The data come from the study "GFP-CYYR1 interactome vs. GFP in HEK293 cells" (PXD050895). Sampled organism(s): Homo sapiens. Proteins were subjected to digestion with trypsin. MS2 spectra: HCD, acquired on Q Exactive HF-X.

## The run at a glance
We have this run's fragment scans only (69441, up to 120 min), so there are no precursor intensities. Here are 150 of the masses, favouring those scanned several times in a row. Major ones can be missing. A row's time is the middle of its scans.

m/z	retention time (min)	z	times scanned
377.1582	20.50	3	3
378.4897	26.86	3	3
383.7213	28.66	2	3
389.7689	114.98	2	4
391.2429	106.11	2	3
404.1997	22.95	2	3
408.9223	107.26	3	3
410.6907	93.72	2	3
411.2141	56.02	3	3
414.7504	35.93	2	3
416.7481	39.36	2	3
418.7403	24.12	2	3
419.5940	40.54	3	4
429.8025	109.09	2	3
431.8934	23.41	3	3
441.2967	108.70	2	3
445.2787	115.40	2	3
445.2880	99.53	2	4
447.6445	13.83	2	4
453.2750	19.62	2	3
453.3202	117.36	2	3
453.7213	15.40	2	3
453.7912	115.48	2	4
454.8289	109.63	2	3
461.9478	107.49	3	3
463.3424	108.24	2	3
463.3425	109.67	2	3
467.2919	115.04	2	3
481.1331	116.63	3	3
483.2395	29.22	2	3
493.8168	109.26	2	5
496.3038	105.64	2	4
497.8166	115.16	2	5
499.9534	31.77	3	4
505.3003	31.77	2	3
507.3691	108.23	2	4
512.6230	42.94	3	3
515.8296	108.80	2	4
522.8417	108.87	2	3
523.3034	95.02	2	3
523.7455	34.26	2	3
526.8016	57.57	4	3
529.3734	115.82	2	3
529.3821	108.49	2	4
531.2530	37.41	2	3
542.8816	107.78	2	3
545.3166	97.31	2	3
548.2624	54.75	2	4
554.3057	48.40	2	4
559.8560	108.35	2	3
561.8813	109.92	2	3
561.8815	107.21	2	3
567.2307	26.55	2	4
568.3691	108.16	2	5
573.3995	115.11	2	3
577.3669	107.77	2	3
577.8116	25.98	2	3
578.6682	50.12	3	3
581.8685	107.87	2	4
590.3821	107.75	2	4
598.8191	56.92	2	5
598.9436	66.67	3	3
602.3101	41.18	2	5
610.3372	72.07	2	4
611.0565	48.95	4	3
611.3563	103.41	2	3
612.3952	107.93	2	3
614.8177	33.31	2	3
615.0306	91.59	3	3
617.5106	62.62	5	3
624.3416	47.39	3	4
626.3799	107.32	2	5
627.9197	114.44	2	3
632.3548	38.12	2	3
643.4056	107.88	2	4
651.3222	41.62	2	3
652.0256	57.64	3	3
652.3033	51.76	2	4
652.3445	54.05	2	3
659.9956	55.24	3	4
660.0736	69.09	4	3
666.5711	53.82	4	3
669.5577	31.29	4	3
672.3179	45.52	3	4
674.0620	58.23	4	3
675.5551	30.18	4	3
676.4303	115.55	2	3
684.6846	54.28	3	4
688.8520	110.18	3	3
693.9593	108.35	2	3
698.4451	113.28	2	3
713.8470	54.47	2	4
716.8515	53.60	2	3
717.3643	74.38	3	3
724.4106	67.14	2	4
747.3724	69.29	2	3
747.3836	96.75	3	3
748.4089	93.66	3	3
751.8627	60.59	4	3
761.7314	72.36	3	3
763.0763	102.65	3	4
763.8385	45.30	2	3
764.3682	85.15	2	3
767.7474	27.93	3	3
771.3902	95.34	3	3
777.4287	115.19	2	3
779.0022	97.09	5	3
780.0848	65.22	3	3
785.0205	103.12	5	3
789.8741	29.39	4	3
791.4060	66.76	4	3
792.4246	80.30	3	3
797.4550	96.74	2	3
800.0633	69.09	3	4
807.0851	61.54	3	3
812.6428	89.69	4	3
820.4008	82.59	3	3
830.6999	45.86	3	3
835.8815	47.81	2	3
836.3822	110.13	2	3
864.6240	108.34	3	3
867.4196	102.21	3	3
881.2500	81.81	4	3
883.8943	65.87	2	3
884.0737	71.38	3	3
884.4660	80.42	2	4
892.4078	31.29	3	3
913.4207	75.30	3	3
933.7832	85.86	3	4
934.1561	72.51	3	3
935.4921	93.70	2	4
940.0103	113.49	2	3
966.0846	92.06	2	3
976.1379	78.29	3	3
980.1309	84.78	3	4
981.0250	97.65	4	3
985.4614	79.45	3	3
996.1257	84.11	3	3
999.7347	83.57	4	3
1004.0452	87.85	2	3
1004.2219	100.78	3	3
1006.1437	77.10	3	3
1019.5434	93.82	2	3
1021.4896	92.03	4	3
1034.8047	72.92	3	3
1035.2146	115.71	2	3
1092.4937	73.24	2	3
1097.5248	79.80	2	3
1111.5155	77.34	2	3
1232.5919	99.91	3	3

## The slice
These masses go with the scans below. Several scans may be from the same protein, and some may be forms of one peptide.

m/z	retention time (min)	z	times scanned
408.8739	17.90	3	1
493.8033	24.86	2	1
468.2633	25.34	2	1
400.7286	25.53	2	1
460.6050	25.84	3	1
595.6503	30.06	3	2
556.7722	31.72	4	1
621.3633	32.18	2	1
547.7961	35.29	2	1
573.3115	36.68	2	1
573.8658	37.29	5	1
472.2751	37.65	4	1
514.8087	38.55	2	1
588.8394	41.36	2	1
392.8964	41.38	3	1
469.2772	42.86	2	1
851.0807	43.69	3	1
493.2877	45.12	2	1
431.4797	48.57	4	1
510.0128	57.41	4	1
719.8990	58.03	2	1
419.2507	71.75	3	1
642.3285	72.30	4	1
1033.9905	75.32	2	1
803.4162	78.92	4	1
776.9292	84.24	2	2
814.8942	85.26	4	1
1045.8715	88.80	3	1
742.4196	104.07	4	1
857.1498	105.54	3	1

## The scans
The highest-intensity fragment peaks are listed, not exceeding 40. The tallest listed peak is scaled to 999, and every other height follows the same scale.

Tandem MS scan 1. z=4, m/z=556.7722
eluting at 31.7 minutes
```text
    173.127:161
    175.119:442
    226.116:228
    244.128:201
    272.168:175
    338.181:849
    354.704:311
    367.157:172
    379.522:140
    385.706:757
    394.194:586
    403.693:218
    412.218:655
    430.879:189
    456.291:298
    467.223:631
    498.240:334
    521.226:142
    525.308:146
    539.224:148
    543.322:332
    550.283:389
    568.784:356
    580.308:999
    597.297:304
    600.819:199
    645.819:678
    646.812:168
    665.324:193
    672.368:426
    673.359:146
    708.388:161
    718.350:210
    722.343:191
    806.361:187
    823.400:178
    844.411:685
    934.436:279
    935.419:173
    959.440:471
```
Peak identities: 175.119 = y1 +R, 272.168 = y2 +P, 673.359 = y6, 385.706 = y7 2+ +P, 568.784 = y11 2+, 379.522 = y11 3+, 597.297 = y12 2+ +G, 645.819 = y13 2+ +P, 430.879 = y13 3+, 718.350 = y22 3+, 226.116 = b3 +AGP, 665.324 = b7, 934.436 = b10 +GPD, 550.283 = b6-H2O, 367.157 = internal DPGP
Proposed sequence: AGPARDPGPDPGPGPDPAARCPR
Match probability: 90%
Probably co-isolated: RVSISEGDDKIEYR, 3+, precursor 556.29. Ions: 338.181 = y2, 456.291 = b4, 467.223 = y3, 543.322 = b5, 580.308 = y4, 672.368 = b6, 844.411 = b8, 959.440 = b9

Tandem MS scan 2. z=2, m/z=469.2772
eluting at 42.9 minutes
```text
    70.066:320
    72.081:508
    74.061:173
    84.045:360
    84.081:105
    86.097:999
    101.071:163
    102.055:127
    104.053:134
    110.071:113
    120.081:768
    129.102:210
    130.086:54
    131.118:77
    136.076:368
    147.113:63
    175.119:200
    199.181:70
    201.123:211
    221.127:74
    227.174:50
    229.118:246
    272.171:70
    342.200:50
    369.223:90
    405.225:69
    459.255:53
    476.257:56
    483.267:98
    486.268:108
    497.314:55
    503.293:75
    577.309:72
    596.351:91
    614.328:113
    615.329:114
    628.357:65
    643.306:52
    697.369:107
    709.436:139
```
Peak identities: 175.119 = y1 +R, 272.171 = y2 +P, 369.223 = y3 +P, 483.267 = y4 +N, 596.351 = y5 +L, 709.436 = y6 +I, 229.118 = b2 +VE, 342.200 = b3 +I, 201.123 = a2, 199.181 = internal IL-CO, 227.174 = internal IL, 70.066 = P immonium, 72.081 = V immonium, 84.045 = E-H2O immonium, 86.097 = L/I immonium, 102.055 = E immonium
Proposed sequence: VEILNPPR
Match probability: 95%

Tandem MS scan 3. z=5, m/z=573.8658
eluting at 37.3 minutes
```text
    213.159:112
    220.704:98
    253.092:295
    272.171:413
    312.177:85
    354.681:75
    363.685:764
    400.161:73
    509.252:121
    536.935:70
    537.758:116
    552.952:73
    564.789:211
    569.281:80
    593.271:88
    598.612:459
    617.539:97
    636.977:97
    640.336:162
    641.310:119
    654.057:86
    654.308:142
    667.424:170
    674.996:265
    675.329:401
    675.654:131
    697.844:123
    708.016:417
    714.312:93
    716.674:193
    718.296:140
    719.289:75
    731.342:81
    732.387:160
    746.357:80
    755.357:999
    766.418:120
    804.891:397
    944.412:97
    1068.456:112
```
Peak identities: 312.177 = y2 +HR, 363.685 = y5 2+ +ERE, 598.612 = y14 3+, 641.310 = y15 3+ +K, 716.674 = y17 3+ +PE, 253.092 = b2 +DH, 400.161 = b3 +F, 718.296 = b6 +GFN, 354.681 = y5-H2O 2+
Proposed sequence: DHFGFNPEKPWGHRGDFDEREHR
Match probability: 90%

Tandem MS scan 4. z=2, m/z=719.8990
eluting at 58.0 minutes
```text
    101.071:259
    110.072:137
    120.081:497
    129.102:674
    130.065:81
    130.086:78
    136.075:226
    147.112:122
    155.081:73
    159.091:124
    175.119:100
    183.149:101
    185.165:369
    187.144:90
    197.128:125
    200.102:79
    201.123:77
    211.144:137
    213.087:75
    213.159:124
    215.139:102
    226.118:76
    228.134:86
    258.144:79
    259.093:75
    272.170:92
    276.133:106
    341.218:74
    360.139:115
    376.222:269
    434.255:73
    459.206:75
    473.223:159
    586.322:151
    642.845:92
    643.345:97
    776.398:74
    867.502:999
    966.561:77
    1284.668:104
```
Peak identities: 175.119 = y1 +R, 272.170 = y2 +P, 867.502 = y8, 434.255 = y8 2+, 966.561 = y9 +V, 215.139 = b2 +LT, 473.223 = b4 +EE, 197.128 = b2-H2O, 187.144 = a2, 360.139 = internal TEE, 459.206 = internal TEEV, 101.071 = Q immonium
Proposed sequence: LTEEVPLGQSIPR
Match probability: 90%

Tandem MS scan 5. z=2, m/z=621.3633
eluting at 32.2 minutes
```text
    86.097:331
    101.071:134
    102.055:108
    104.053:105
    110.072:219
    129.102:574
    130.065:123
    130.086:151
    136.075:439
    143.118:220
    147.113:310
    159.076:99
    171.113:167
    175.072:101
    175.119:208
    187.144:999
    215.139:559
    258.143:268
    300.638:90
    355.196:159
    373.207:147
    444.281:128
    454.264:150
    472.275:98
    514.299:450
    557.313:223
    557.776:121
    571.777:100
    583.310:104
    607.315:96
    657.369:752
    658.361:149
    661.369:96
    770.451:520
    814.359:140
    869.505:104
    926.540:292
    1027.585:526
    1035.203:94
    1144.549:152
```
Peak identities: 147.113 = y1 +K, 657.369 = y5, 770.451 = y6 +L, 926.540 = y8 +GV, 1027.585 = y9 +T, 514.299 = y9 2+, 215.139 = b2 +TL, 373.207 = b4 +TG, 472.275 = b5 +V, 129.102 = y1-H2O, 130.086 = y1-NH3, 258.143 = y2-NH3, 355.196 = b4-H2O, 454.264 = b5-H2O, 187.144 = a2, 444.281 = a5, 159.076 = internal TG, 86.097 = L/I immonium, 101.071 = Q immonium, 102.055 = E immonium
Proposed sequence: TLTGVLPERQK
Match probability: 99%

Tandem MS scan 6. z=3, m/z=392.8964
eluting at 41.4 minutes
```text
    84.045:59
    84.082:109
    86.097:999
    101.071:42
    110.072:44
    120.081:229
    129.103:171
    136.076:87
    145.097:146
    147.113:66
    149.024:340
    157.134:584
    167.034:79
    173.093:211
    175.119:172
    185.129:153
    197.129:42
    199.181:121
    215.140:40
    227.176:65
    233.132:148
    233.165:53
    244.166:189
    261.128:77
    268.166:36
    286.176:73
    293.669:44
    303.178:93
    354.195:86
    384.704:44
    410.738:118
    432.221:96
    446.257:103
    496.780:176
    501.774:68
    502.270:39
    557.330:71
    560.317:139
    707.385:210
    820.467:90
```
Peak identities: 175.119 = y1 +R, 303.178 = y2 +Q, 432.221 = y3 +E, 560.317 = y4 +K, 707.385 = y5 +F, 354.195 = y5 2+, 820.467 = y6 +L, 410.738 = y6 2+, 446.257 = y7 2+ +A, 496.780 = y8 2+ +T, 185.129 = b2 +AL, 286.176 = b3 +T, 268.166 = b3-H2O, 157.134 = a2, 145.097 = internal TA-CO, 173.093 = internal TA, 197.129 = internal LT-H2O, 215.140 = internal LT, 84.045 = E-H2O immonium, 84.082 = K-NH3 immonium, 86.097 = L/I immonium, 101.071 = Q immonium, 120.081 = F immonium
Proposed sequence: ALTALFKEQR
Match probability: 99%

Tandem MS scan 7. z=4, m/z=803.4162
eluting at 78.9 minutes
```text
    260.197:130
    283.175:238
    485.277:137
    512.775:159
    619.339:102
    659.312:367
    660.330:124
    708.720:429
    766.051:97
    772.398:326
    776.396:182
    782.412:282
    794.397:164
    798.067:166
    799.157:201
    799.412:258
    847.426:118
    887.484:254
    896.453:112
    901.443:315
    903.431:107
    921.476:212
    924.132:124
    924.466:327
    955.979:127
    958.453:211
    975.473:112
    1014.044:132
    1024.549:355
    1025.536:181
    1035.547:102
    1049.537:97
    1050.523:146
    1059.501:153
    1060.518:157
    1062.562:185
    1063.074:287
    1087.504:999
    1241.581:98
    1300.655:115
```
Peak identities: 260.197 = y2 +IK, 887.484 = y7, 1024.549 = y8 +H, 512.775 = y8 2+, 921.476 = y15 2+, 1014.044 = y17 2+ +GK, 1062.562 = y18 2+ +P, 708.720 = y18 3+, 659.312 = b5, 772.398 = b6 +L, 901.443 = b7 +E, 958.453 = b8 +G, 1087.504 = b9 +E, 1241.581 = b11 +PG, 955.979 = b17 2+, 896.453 = b23 3+, 1059.501 = a9, 799.157 = p-NH3 4+, 283.175 = internal PGK, 799.412 = p-NH3 4+ 13C
Proposed sequence: [Gln->pyro-Glu]-QRDYILEGEPGKVSNLQYLHSYLTYIK
Match probability: 99%

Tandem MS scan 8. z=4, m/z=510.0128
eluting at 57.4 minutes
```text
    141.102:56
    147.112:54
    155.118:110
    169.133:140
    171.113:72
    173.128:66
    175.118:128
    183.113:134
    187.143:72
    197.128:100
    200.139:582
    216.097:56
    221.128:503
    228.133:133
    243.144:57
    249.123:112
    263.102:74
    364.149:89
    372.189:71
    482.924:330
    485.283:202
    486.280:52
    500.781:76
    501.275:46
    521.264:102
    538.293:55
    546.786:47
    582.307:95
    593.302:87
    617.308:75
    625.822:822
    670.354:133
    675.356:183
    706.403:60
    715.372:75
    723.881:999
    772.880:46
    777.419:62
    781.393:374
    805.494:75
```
Peak identities: 175.118 = y1 +R, 538.293 = y4 +YLS, 546.786 = y8 2+, 582.307 = y9 2+ +A, 625.822 = y10 2+ +S, 675.356 = y11 2+ +V, 723.881 = y12 2+ +P, 482.924 = y12 3+, 781.393 = y13 2+ +D, 521.264 = y13 3+, 228.133 = b2 +NL, 617.308 = y10-NH3 2+, 715.372 = y12-NH3 2+, 772.880 = y13-NH3 2+, 200.139 = a2, 169.133 = internal PV-CO, 197.128 = internal PV, 221.128 = internal TF-CO, 249.123 = internal TF, 263.102 = internal FD, 364.149 = internal TFD, 372.189 = internal VSAN
Proposed sequence: NLTFDPVSANRHFYLSR
Match probability: 99%

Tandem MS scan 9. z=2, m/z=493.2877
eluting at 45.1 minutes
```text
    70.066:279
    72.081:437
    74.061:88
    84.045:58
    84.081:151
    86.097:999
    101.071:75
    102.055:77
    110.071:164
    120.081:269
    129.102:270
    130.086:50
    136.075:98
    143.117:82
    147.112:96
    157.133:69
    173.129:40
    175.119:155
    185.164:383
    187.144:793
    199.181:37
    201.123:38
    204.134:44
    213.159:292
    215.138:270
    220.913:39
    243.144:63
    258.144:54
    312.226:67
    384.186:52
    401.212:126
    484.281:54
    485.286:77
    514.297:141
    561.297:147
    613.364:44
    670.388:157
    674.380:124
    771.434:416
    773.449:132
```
Against scan 5, this peptide measures about 256.15 Da lighter. The peaks in common include scan 5's b2. Moved by the same mass: scan 5's y5 to 401.212 (y3 here), y6 to 514.297 (y4 here), y8 to 670.388 (y6 here), y9 to 771.434 (y7 here).
Peak identities: 175.119 = y1 +R, 401.212 = y3 +PE, 514.297 = y4 +L, 613.364 = y5 +V, 670.388 = y6 +G, 771.434 = y7 +T, 215.138 = b2 +TL, 384.186 = y3-NH3, 74.061 = a1, 187.144 = a2, 484.281 = p-H2O 2+, 258.144 = internal TGV, 70.066 = P immonium, 72.081 = V immonium, 84.045 = E-H2O immonium, 86.097 = L/I immonium, 102.055 = E immonium
Proposed sequence: TLTGVLPER
Match probability: 99%
Probably co-isolated: LVVLGSGGVGK, 2+, precursor 493.31. Ions: 147.112 = y1, 204.134 = y2, 213.159 = b2, 312.226 = b3, 561.297 = y7, 674.380 = y8, 773.449 = y9

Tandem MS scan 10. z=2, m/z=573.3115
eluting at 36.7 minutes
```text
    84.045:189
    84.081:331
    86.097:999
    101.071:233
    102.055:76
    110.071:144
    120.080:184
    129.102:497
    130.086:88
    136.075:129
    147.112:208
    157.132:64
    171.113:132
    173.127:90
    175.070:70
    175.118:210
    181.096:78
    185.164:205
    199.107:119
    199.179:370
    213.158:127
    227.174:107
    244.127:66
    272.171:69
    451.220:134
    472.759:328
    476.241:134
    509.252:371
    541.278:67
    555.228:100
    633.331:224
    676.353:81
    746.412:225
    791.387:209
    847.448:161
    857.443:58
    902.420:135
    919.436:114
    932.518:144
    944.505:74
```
Peak identities: 147.112 = y1 +K, 476.241 = y5, 676.353 = y7 +SL, 791.387 = y8 +D, 919.436 = y9 +Q, 227.174 = b2 +LL, 129.102 = y1-H2O, 130.086 = y1-NH3, 902.420 = y9-NH3, 451.220 = y9-H2O 2+, 199.179 = a2, 84.045 = Q-NH3 immonium, 84.081 = K-NH3 immonium, 86.097 = L/I immonium, 101.071 = Q immonium
Proposed sequence: LLQDSLGGNTK
Match probability: 99%

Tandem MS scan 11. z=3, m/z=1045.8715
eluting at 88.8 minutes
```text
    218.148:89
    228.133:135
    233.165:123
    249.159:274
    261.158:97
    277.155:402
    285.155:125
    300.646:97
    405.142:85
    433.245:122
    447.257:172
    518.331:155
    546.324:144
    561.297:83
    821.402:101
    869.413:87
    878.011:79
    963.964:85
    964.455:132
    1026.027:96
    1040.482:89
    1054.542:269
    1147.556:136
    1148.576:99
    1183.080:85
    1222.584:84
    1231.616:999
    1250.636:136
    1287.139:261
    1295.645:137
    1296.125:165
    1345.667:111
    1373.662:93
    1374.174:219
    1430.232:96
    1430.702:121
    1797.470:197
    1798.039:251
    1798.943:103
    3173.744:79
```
Peak identities: 218.148 = y2 +AK, 1026.027 = y20 2+, 1054.542 = y21 2+ +G, 1147.556 = y22 2+ +W, 1183.080 = y23 2+ +A, 1231.616 = y24 2+ +P, 1430.232 = y28 2+, 277.155 = b2 +YL, 447.257 = b4 +LG, 546.324 = b5 +V, 1295.645 = b24 2+, 1287.139 = b24-NH3 2+, 249.159 = a2, 518.331 = a5, 228.133 = internal VQ, 285.155 = internal GVQ
Proposed sequence: YLLGVQPAWGSAEAVDIDRSVAQYTGGIAK
Match probability: 90%

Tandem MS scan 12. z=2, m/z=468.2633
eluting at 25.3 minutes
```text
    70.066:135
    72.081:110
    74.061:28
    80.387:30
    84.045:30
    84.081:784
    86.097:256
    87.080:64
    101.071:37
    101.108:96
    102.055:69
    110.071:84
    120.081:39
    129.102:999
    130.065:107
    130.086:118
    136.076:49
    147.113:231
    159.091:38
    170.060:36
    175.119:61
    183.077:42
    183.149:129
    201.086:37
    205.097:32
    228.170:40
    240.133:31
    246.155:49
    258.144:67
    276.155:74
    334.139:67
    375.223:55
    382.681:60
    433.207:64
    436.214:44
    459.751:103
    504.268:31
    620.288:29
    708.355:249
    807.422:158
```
Peak identities: 147.113 = y1 +K, 276.155 = y2 +E, 375.223 = y3 +V, 504.268 = y4 +E, 708.355 = y6 +GF, 807.422 = y7 +V, 228.170 = b2 +KV, 129.102 = y1-H2O, 130.086 = y1-NH3, 258.144 = y2-H2O, 101.108 = a1, 459.751 = p-NH3 2+, 334.139 = internal GFE, 433.207 = internal VGFE, 72.081 = V immonium, 84.045 = E-H2O immonium, 84.081 = K-NH3 immonium, 102.055 = E immonium, 120.081 = F immonium
Proposed sequence: KVGFEVEK
Match probability: 99%

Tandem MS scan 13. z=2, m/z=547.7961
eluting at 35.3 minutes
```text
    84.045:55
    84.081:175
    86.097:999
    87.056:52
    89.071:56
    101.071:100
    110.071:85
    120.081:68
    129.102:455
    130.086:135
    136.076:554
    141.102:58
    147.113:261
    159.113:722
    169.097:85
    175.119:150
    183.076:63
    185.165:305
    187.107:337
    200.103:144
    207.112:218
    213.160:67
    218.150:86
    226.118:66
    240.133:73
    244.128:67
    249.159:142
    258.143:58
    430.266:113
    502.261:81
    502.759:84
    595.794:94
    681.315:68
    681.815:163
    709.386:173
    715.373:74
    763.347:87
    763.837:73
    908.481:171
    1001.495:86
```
Peak identities: 147.113 = y1 +K, 218.150 = y2 +A, 709.386 = y7, 908.481 = y9 +AQ, 187.107 = b2 +SV, 258.143 = b3 +A, 129.102 = y1-H2O, 130.086 = y1-NH3, 169.097 = b2-H2O, 240.133 = b3-H2O, 159.113 = a2, 200.103 = internal AQ, 84.045 = Q-NH3 immonium, 84.081 = K-NH3 immonium, 86.097 = L/I immonium, 101.071 = Q immonium, 136.076 = Y immonium
Proposed sequence: SVAQYTGGIAK
Match probability: 99%

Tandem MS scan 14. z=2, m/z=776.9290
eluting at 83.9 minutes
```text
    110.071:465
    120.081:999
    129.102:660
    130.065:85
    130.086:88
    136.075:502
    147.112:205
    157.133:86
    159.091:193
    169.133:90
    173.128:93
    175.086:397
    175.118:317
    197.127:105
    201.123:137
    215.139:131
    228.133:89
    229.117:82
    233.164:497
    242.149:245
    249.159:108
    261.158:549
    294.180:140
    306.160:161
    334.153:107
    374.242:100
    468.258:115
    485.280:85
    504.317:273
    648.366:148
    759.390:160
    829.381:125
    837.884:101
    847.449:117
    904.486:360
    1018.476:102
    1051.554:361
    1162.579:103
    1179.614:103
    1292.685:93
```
Peak identities: nothing assigned
Proposed sequence: no reliable match

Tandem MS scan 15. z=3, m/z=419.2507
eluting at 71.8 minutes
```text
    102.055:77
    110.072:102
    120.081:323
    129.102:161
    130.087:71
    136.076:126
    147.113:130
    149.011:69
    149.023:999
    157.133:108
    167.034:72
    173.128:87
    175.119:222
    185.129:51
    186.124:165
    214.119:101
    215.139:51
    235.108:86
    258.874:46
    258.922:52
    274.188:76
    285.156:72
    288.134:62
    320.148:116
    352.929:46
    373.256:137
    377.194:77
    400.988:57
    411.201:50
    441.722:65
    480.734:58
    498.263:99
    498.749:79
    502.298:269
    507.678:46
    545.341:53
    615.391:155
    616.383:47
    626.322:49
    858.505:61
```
Peak identities: 175.119 = y1 +R, 274.188 = y2 +V, 373.256 = y3 +V, 502.298 = y4 +E, 858.505 = y8, 214.119 = b2 +NV, 285.156 = b3 +A, 186.124 = a2, 102.055 = E immonium
Proposed sequence: NVALSGVLEVVR
Match probability: 99%

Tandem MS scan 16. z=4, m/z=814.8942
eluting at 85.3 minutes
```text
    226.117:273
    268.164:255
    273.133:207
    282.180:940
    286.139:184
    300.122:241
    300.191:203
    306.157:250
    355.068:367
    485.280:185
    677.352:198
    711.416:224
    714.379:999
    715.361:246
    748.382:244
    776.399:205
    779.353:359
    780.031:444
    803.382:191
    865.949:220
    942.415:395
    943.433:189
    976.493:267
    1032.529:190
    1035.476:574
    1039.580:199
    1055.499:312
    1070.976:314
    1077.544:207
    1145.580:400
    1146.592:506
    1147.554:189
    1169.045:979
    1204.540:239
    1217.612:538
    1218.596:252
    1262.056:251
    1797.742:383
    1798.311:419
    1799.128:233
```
Peak identities: 779.353 = y7, 942.415 = y8 +Y, 1055.499 = y9 +L, 943.433 = y16 2+, 1035.476 = y18 2+ +PS, 1070.976 = y19 2+ +A, 1169.045 = y21 2+ +PV, 1204.540 = y22 2+ +A, 803.382 = y22 3+, 1262.056 = y23 2+ +D, 300.191 = b3 +LSV, 282.180 = b3-H2O, 268.164 = internal APV, 286.139 = internal VDA
Proposed sequence: LSVFSTVDAPVAPSDKGMDHFLYGLSDEMK
Match probability: 90%

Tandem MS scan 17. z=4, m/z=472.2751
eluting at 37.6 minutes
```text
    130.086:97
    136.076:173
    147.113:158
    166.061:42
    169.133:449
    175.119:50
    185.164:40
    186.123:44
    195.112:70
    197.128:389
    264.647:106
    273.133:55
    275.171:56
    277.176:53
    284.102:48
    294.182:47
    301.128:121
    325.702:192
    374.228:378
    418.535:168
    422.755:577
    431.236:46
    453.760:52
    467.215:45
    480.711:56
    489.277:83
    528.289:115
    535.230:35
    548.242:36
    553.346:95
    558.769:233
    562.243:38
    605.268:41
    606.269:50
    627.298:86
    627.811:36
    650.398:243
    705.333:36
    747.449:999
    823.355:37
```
Peak identities: 175.119 = y1 +R, 431.236 = y4 +AAN, 528.289 = y5 +P, 264.647 = y5 2+, 186.123 = b3 2+ +TLR, 453.760 = b8 2+, 489.277 = b9 2+ +A, 197.128 = b2-H2O
Proposed sequence: TLRDLIHGAPVGKPAANR
Match probability: 90%
Probably co-isolated: VPPPPPIAR, 2+, precursor 472.29. Ions: 294.182 = b3, 553.346 = y5, 650.398 = y6, 747.449 = y7

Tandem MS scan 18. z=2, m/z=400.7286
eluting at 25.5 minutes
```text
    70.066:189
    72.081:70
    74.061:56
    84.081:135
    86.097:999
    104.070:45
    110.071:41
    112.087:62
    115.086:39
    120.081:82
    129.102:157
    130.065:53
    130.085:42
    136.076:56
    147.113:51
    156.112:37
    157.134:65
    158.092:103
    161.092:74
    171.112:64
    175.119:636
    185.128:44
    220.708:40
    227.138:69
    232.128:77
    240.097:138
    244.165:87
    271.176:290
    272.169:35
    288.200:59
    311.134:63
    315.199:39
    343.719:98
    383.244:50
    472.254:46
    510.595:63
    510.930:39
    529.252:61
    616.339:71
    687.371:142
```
Peak identities: nothing assigned
Proposed sequence: not identified

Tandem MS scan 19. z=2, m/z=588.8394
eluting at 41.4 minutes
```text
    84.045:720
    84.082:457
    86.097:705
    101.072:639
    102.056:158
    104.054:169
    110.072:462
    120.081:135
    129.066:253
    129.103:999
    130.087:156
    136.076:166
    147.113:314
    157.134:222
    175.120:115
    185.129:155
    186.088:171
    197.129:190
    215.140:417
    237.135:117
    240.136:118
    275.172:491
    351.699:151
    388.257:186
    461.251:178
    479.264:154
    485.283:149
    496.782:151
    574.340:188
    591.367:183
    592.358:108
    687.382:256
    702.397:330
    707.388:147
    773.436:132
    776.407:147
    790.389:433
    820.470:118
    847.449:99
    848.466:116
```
The same neutral mass as scan 6, at another charge and at about the same time. The peaks in common include that scan's b2, y1, y5, y6 and y8 2+.
Peak identities: 175.120 = y1 +R, 707.388 = y5, 820.470 = y6 +L, 496.782 = y8 2+ +TA, 185.129 = b2 +AL, 157.134 = a2, 84.045 = E-H2O immonium, 84.082 = K-NH3 immonium, 86.097 = L/I immonium, 101.072 = Q immonium, 102.056 = E immonium, 120.081 = F immonium
Proposed sequence: ALTALFKEQR
Match probability: 90%
Probably co-isolated: EIVHIQAGQCGNQIGAK, 3+, precursor 589.31. Ions: 147.113 = y1, 275.172 = y3, 388.257 = y4, 479.264 = b4, 687.382 = y7, 790.389 = y8, 848.466 = b8

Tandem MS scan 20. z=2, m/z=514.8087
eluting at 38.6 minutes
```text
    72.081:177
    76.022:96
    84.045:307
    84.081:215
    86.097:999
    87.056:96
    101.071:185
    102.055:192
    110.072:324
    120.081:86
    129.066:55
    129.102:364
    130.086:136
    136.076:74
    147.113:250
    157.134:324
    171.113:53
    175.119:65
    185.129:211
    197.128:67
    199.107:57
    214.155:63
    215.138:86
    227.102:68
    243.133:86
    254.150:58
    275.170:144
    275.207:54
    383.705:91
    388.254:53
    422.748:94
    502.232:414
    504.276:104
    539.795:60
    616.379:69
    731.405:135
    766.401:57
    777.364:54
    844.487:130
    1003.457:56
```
Peak identities: 147.113 = y1 +K, 616.379 = y5, 731.405 = y6 +D, 844.487 = y7 +L, 422.748 = y7 2+, 185.129 = b2 +AL, 129.102 = y1-H2O, 130.086 = y1-NH3, 157.134 = a2, 84.045 = E-H2O immonium, 84.081 = K-NH3 immonium, 86.097 = L/I immonium, 102.055 = E immonium
Proposed sequence: ALLDAERLK
Match probability: 99%

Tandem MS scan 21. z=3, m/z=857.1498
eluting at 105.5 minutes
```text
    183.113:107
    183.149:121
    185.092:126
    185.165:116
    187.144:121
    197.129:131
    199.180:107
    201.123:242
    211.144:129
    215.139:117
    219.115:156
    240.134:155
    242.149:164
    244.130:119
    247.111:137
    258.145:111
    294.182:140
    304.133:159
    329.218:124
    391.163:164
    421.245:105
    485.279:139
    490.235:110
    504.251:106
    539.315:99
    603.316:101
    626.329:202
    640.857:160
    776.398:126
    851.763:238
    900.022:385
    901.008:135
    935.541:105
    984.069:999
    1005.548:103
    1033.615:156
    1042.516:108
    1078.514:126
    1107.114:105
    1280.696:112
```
Peak identities: 294.182 = y2 +FK, 900.022 = y16 2+, 935.541 = y17 2+ +A, 984.069 = y18 2+ +P, 1033.615 = y19 2+ +V, 1107.114 = y20 2+ +M[Oxidation], 201.123 = b2 +LS, 258.145 = b3 +G, 504.251 = b5 +VM[Oxidation], 603.316 = b6 +V, 183.113 = b2-H2O, 240.134 = b3-H2O, 539.315 = b6-CH4SO, 183.149 = internal PI-CO, 187.144 = internal LT-CO, 197.129 = internal VP, 211.144 = internal PI, 215.139 = internal LT, 219.115 = internal VM[Oxidation]-CO, 242.149 = internal IQ, 244.130 = internal SGV, 247.111 = internal VM[Oxidation], 304.133 = internal GVM[Oxidation], 391.163 = internal SGVM[Oxidation]
Proposed sequence: LSGVM[Oxidation]VPAPIQDLEALRALTALFK
Match probability: 90%

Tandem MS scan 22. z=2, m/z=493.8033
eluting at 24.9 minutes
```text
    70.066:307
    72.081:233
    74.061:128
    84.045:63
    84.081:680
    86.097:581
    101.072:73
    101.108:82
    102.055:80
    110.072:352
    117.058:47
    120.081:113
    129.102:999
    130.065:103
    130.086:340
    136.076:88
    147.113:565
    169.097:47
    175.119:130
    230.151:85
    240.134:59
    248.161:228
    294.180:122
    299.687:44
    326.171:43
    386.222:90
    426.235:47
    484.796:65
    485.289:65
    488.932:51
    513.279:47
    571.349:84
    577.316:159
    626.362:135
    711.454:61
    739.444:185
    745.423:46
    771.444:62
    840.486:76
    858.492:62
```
Peak identities: 147.113 = y1 +K, 248.161 = y2 +T, 513.279 = b4, 626.362 = b5 +L, 739.444 = b6 +L, 840.486 = b7 +T, 129.102 = y1-H2O, 130.086 = y1-NH3, 230.151 = y2-H2O, 711.454 = a6, 484.796 = p-H2O 2+, 485.289 = p-NH3 2+, 74.061 = T immonium, 84.045 = E-H2O immonium, 84.081 = K-NH3 immonium, 86.097 = L/I immonium, 101.108 = K immonium, 102.055 = E immonium
Proposed sequence: INRELLTK
Match probability: 80%

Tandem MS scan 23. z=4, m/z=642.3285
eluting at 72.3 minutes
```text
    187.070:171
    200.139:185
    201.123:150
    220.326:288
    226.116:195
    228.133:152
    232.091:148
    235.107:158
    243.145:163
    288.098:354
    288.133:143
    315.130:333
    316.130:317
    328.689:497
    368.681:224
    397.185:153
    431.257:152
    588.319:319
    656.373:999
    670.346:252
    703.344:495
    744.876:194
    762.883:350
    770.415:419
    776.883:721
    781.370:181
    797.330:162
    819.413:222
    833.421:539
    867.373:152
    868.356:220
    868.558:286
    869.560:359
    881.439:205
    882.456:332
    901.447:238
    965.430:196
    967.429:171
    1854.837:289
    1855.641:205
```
Peak identities: 431.257 = y4, 656.373 = y6 +PQ, 328.689 = y6 2+, 770.415 = y7 +N, 901.447 = y8 +M, 744.876 = y13 2+, 243.145 = b2 +KN, 588.319 = b5 +TIM, 965.430 = b8 +FDD, 703.344 = b12 2+, 776.883 = b13 2+ +F, 833.421 = b14 2+ +L, 226.116 = b2-NH3, 397.185 = internal PQNG
Proposed sequence: KNTIMFDDIGRNFLMNPQNGLK
Match probability: 90%

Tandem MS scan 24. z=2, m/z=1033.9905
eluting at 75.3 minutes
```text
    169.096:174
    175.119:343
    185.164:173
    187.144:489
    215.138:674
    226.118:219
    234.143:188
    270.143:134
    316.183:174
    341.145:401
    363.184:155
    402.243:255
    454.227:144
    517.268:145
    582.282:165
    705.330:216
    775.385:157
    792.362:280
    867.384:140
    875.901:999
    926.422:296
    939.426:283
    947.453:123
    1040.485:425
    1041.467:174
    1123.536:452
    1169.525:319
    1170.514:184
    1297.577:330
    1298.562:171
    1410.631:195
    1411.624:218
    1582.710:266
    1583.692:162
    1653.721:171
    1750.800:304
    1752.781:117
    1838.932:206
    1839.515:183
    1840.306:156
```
Peak identities: 175.119 = y1 +R, 402.243 = y3 +QV, 517.268 = y4 +D, 705.330 = y6 +GM, 792.362 = y7 +S, 939.426 = y8 +F, 1040.485 = y9 +T, 1169.525 = y10 +E, 1297.577 = y11 +Q, 1582.710 = y14 +GDL, 1653.721 = y15 +A, 1750.800 = y16 +P, 875.901 = y16 2+, 926.422 = y17 2+ +T, 215.138 = b2 +TL, 316.183 = b3 +T, 867.384 = y16-NH3 2+, 187.144 = a2, 169.096 = internal PA, 226.118 = internal PAG, 270.143 = internal TPA, 341.145 = internal PAGD, 454.227 = internal PAGDL, 582.282 = internal PAGDLQ
Proposed sequence: TLTPAGDLQETFSGMDQVR via the M+1 peak
Match probability: 90%

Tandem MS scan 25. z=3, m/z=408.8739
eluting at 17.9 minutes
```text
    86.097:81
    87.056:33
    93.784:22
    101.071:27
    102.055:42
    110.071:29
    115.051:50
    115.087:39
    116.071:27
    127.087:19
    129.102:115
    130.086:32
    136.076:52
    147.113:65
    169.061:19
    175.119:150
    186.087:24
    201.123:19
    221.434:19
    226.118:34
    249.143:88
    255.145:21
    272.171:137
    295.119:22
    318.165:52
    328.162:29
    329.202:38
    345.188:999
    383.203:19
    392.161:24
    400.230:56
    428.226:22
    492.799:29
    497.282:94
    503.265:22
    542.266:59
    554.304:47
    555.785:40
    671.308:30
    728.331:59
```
Peak identities: 175.119 = y1 +R, 272.171 = y2 +P, 400.230 = y3 +Q, 497.282 = y4 +P, 249.143 = y4 2+, 554.304 = y5 +G, 555.785 = y10 2+, 115.051 = b2 +GG, 542.266 = b6, 671.308 = b7 +E, 728.331 = b8 +G, 255.145 = y2-NH3, 383.203 = y3-NH3, 87.056 = a2, 428.226 = internal GRVD, 101.071 = Q immonium, 102.055 = E immonium
Proposed sequence: GGGRVDEGPQPR
Match probability: 99%

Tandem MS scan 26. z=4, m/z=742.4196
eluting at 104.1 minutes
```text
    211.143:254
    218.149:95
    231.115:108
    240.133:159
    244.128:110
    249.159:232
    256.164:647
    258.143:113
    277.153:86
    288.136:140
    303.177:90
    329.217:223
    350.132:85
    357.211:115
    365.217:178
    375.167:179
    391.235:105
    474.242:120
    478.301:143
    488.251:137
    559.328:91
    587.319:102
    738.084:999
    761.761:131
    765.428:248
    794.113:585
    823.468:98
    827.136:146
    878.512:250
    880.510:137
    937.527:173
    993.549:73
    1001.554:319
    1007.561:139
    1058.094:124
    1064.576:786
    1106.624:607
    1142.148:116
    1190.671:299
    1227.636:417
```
Peak identities: 303.177 = y2 +QR, 823.468 = y14 2+, 937.527 = y16 2+ +DL, 1001.554 = y17 2+ +Q, 1058.094 = y18 2+ +I, 1106.624 = y19 2+ +P, 738.084 = y19 3+, 1142.148 = y20 2+ +A, 761.761 = y20 3+, 1190.671 = y21 2+ +P, 794.113 = y21 3+, 827.136 = y22 3+ +V, 258.143 = b3 +LSG, 357.211 = b4 +V, 488.251 = b5 +M, 587.319 = b6 +V, 240.133 = b3-H2O, 329.217 = a4, 559.328 = a6, 211.143 = internal PI, 231.115 = internal VM, 244.128 = internal SGV, 288.136 = internal GVM, 375.167 = internal SGVM
Proposed sequence: LSGVMVPAPIQDLEALRALTALFKEQR
Match probability: 90%
Probably co-isolated: AALYGELCALLFAK, 2+, precursor 741.90. Ions: 218.149 = y2, 256.164 = b3, 365.217 = y3, 478.301 = y4, 765.428 = y7, 878.512 = y8, 1007.561 = y9, 1064.576 = y10, 1227.636 = y11

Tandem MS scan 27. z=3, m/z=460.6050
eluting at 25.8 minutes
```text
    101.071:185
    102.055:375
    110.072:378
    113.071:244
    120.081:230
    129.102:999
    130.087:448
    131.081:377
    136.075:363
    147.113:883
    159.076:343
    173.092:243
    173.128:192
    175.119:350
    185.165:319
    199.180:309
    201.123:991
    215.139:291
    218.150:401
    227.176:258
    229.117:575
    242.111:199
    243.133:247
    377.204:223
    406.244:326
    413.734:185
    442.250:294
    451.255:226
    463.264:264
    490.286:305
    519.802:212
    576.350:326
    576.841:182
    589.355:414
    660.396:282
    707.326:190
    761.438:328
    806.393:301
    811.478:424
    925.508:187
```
Compared with scan 2, this peptide measures about 442.25 Da heavier. The peaks in common include scan 2's b2. Moved by the same mass: scan 2's y3 to 811.478 (y7 here), y4 to 925.508 (y8 here).
Peak identities: 147.113 = y1 +K, 811.478 = y7, 406.244 = y7 2+, 925.508 = y8 +N, 463.264 = y8 2+, 519.802 = y9 2+ +L, 576.350 = y10 2+ +I, 229.117 = b2 +VE, 129.102 = y1-H2O, 130.087 = y1-NH3, 201.123 = a2, 102.055 = E immonium
Proposed sequence: VEILNPPREGKK
Match probability: 90%
Probably co-isolated: GTTAVLTEK, 2+, precursor 460.26. Ions: 159.076 = b2, 377.204 = y3, 490.286 = y4, 589.355 = y5, 660.396 = y6, 761.438 = y7

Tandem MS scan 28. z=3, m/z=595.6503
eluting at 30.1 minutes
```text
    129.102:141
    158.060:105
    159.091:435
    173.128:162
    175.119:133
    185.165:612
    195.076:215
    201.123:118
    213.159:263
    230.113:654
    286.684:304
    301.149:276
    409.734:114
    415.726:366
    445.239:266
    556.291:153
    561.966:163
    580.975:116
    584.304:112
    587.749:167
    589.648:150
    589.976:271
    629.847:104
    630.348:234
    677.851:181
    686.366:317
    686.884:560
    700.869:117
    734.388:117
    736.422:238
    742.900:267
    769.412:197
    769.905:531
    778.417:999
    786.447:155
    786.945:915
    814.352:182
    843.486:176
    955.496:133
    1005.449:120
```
Peak identities: 175.119 = y1 +R, 286.684 = y4 2+ +QRL, 415.726 = y6 2+ +EE, 742.900 = y12 2+, 778.417 = y13 2+ +A, 561.966 = y14 3+ +Q, 230.113 = b2 +TQ, 301.149 = b3 +A, 955.496 = b9, 734.388 = y12-NH3 2+, 769.412 = y13-H2O 2+, 769.905 = y13-NH3 2+, 589.648 = p-H2O 3+, 589.976 = p-NH3 3+
Proposed sequence: TQALAQARDEEQRLR
Match probability: 90%

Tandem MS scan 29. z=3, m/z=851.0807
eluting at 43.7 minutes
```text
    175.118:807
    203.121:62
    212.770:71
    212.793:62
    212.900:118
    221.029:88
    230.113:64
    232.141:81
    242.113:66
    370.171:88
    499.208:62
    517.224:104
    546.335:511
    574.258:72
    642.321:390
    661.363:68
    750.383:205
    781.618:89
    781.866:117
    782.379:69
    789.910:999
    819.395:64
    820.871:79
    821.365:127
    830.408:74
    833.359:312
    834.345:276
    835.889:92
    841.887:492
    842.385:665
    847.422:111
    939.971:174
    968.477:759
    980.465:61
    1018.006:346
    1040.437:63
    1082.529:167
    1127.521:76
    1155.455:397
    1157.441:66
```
Peak identities: 175.118 = y1 +R, 789.910 = y15 2+, 847.422 = y16 2+ +D, 939.971 = y18 2+ +GQ, 968.477 = y19 2+ +G, 1018.006 = y20 2+ +V, 1082.529 = y21 2+ +E, 517.224 = b5, 242.113 = b3-H2O, 370.171 = b4-H2O, 499.208 = b5-H2O, 230.113 = internal TQ
Proposed sequence: TGTQEVGGQDPGEAVQPCRQPLGAR
Match probability: 90%

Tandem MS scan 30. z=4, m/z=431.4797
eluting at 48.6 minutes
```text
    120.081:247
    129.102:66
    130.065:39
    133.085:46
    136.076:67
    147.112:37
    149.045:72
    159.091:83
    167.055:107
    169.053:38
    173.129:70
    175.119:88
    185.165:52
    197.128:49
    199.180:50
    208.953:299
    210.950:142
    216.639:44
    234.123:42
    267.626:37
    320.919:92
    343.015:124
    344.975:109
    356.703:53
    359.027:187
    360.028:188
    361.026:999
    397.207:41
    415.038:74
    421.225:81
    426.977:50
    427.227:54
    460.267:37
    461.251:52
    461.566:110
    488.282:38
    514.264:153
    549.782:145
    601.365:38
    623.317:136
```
Peak identities: 175.119 = y1 +R, 356.703 = y5 2+, 421.225 = y6 2+ +E, 514.264 = y7 2+ +W, 549.782 = y8 2+ +A, 623.317 = y9 2+ +F, 461.566 = y10 3+ +H, 460.267 = b4-H2O, 461.251 = b4-NH3, 426.977 = p-H2O 4+, 427.227 = p-NH3 4+, 120.081 = F immonium, 159.091 = W immonium
Proposed sequence: QLVHFAWEHFRPR
Match probability: 99%

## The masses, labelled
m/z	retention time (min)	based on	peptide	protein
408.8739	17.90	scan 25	GGGRVDEGPQPR	OGFR
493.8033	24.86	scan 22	INRELLTK (uncertain)	RARS2, if the peptide is right
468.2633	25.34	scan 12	KVGFEVEK	ATXN10
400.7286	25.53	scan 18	unknown	-
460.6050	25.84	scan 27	VEILNPPREGKK	UBLCP1
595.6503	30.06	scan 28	TQALAQARDEEQRLR	TRIM65
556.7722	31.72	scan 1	AGPARDPGPDPGPGPDPAARCPR	TRIM65
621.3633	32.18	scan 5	TLTGVLPERQK	UBLCP1
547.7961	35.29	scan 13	SVAQYTGGIAK	PMPCA
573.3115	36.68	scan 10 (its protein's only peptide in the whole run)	LLQDSLGGNTK	KIF17 (rests on one peptide)
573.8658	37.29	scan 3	DHFGFNPEKPWGHRGDFDEREHR	SCAF8
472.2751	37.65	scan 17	TLRDLIHGAPVGKPAANR	SMC1A
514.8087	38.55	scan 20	ALLDAERLK	TRIM65
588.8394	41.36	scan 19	ALTALFKEQR	ATXN10
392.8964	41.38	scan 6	ALTALFKEQR	ATXN10
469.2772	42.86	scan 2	VEILNPPR	UBLCP1
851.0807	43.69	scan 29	TGTQEVGGQDPGEAVQPCRQPLGAR	OGFR
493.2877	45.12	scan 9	TLTGVLPER	UBLCP1
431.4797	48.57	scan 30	QLVHFAWEHFRPR	OGFR
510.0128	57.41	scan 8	NLTFDPVSANRHFYLSR	TRIM65
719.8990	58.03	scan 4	LTEEVPLGQSIPR	RNF31
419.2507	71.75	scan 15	NVALSGVLEVVR	TRIM65
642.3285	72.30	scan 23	KNTIMFDDIGRNFLMNPQNGLK	UBLCP1
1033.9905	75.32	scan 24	TLTPAGDLQETFSGMDQVR via the M+1 peak	PITRM1
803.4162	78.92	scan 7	[Gln->pyro-Glu]-QRDYILEGEPGKVSNLQYLHSYLTYIK	SRP68
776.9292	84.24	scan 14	unknown	-
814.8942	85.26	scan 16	LSVFSTVDAPVAPSDKGMDHFLYGLSDEMK	PITRM1
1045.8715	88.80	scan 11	YLLGVQPAWGSAEAVDIDRSVAQYTGGIAK	PMPCA
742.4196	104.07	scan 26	LSGVMVPAPIQDLEALRALTALFKEQR	ATXN10
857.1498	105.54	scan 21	LSGVM[Oxidation]VPAPIQDLEALRALTALFK	ATXN10

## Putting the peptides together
- Scans 1, 8, 15, 20 and 28: 5 peptides of E3 ubiquitin-protein ligase TRIM65 (TRIM65, Q6PJ69). These scans cover residues 63-97, 128-136, 207-221 and 332-348 of its 517 residues.
- Scans 2, 5, 9, 23 and 27: 5 peptides of Ubiquitin-like domain-containing CTD phosphatase 1 (UBLCP1, Q8WVY7). These scans cover residues 34-44, 127-138 and 246-267 of its 318 residues.
- Scans 6, 12, 19, 21 and 26: 4 peptides of Ataxin-10 (ATXN10, Q9UBB4). These scans cover residues 11-37 and 452-459 of its 475 residues.
- Scans 11 and 13: 2 peptides of Mitochondrial-processing peptidase subunit alpha (PMPCA, Q10713). These scans cover residues 270-299 of its 525 residues.
- Scans 16 and 24: 2 peptides of Presequence protease, mitochondrial (PITRM1, Q5JRX3). These scans cover residues 729-747 and 957-986 of its 1037 residues.
- Scans 25, 29 and 30: 3 peptides of Opioid growth factor receptor (OGFR, Q9NZT2). These scans cover residues 269-281, 337-348 and 426-450 of its 677 residues.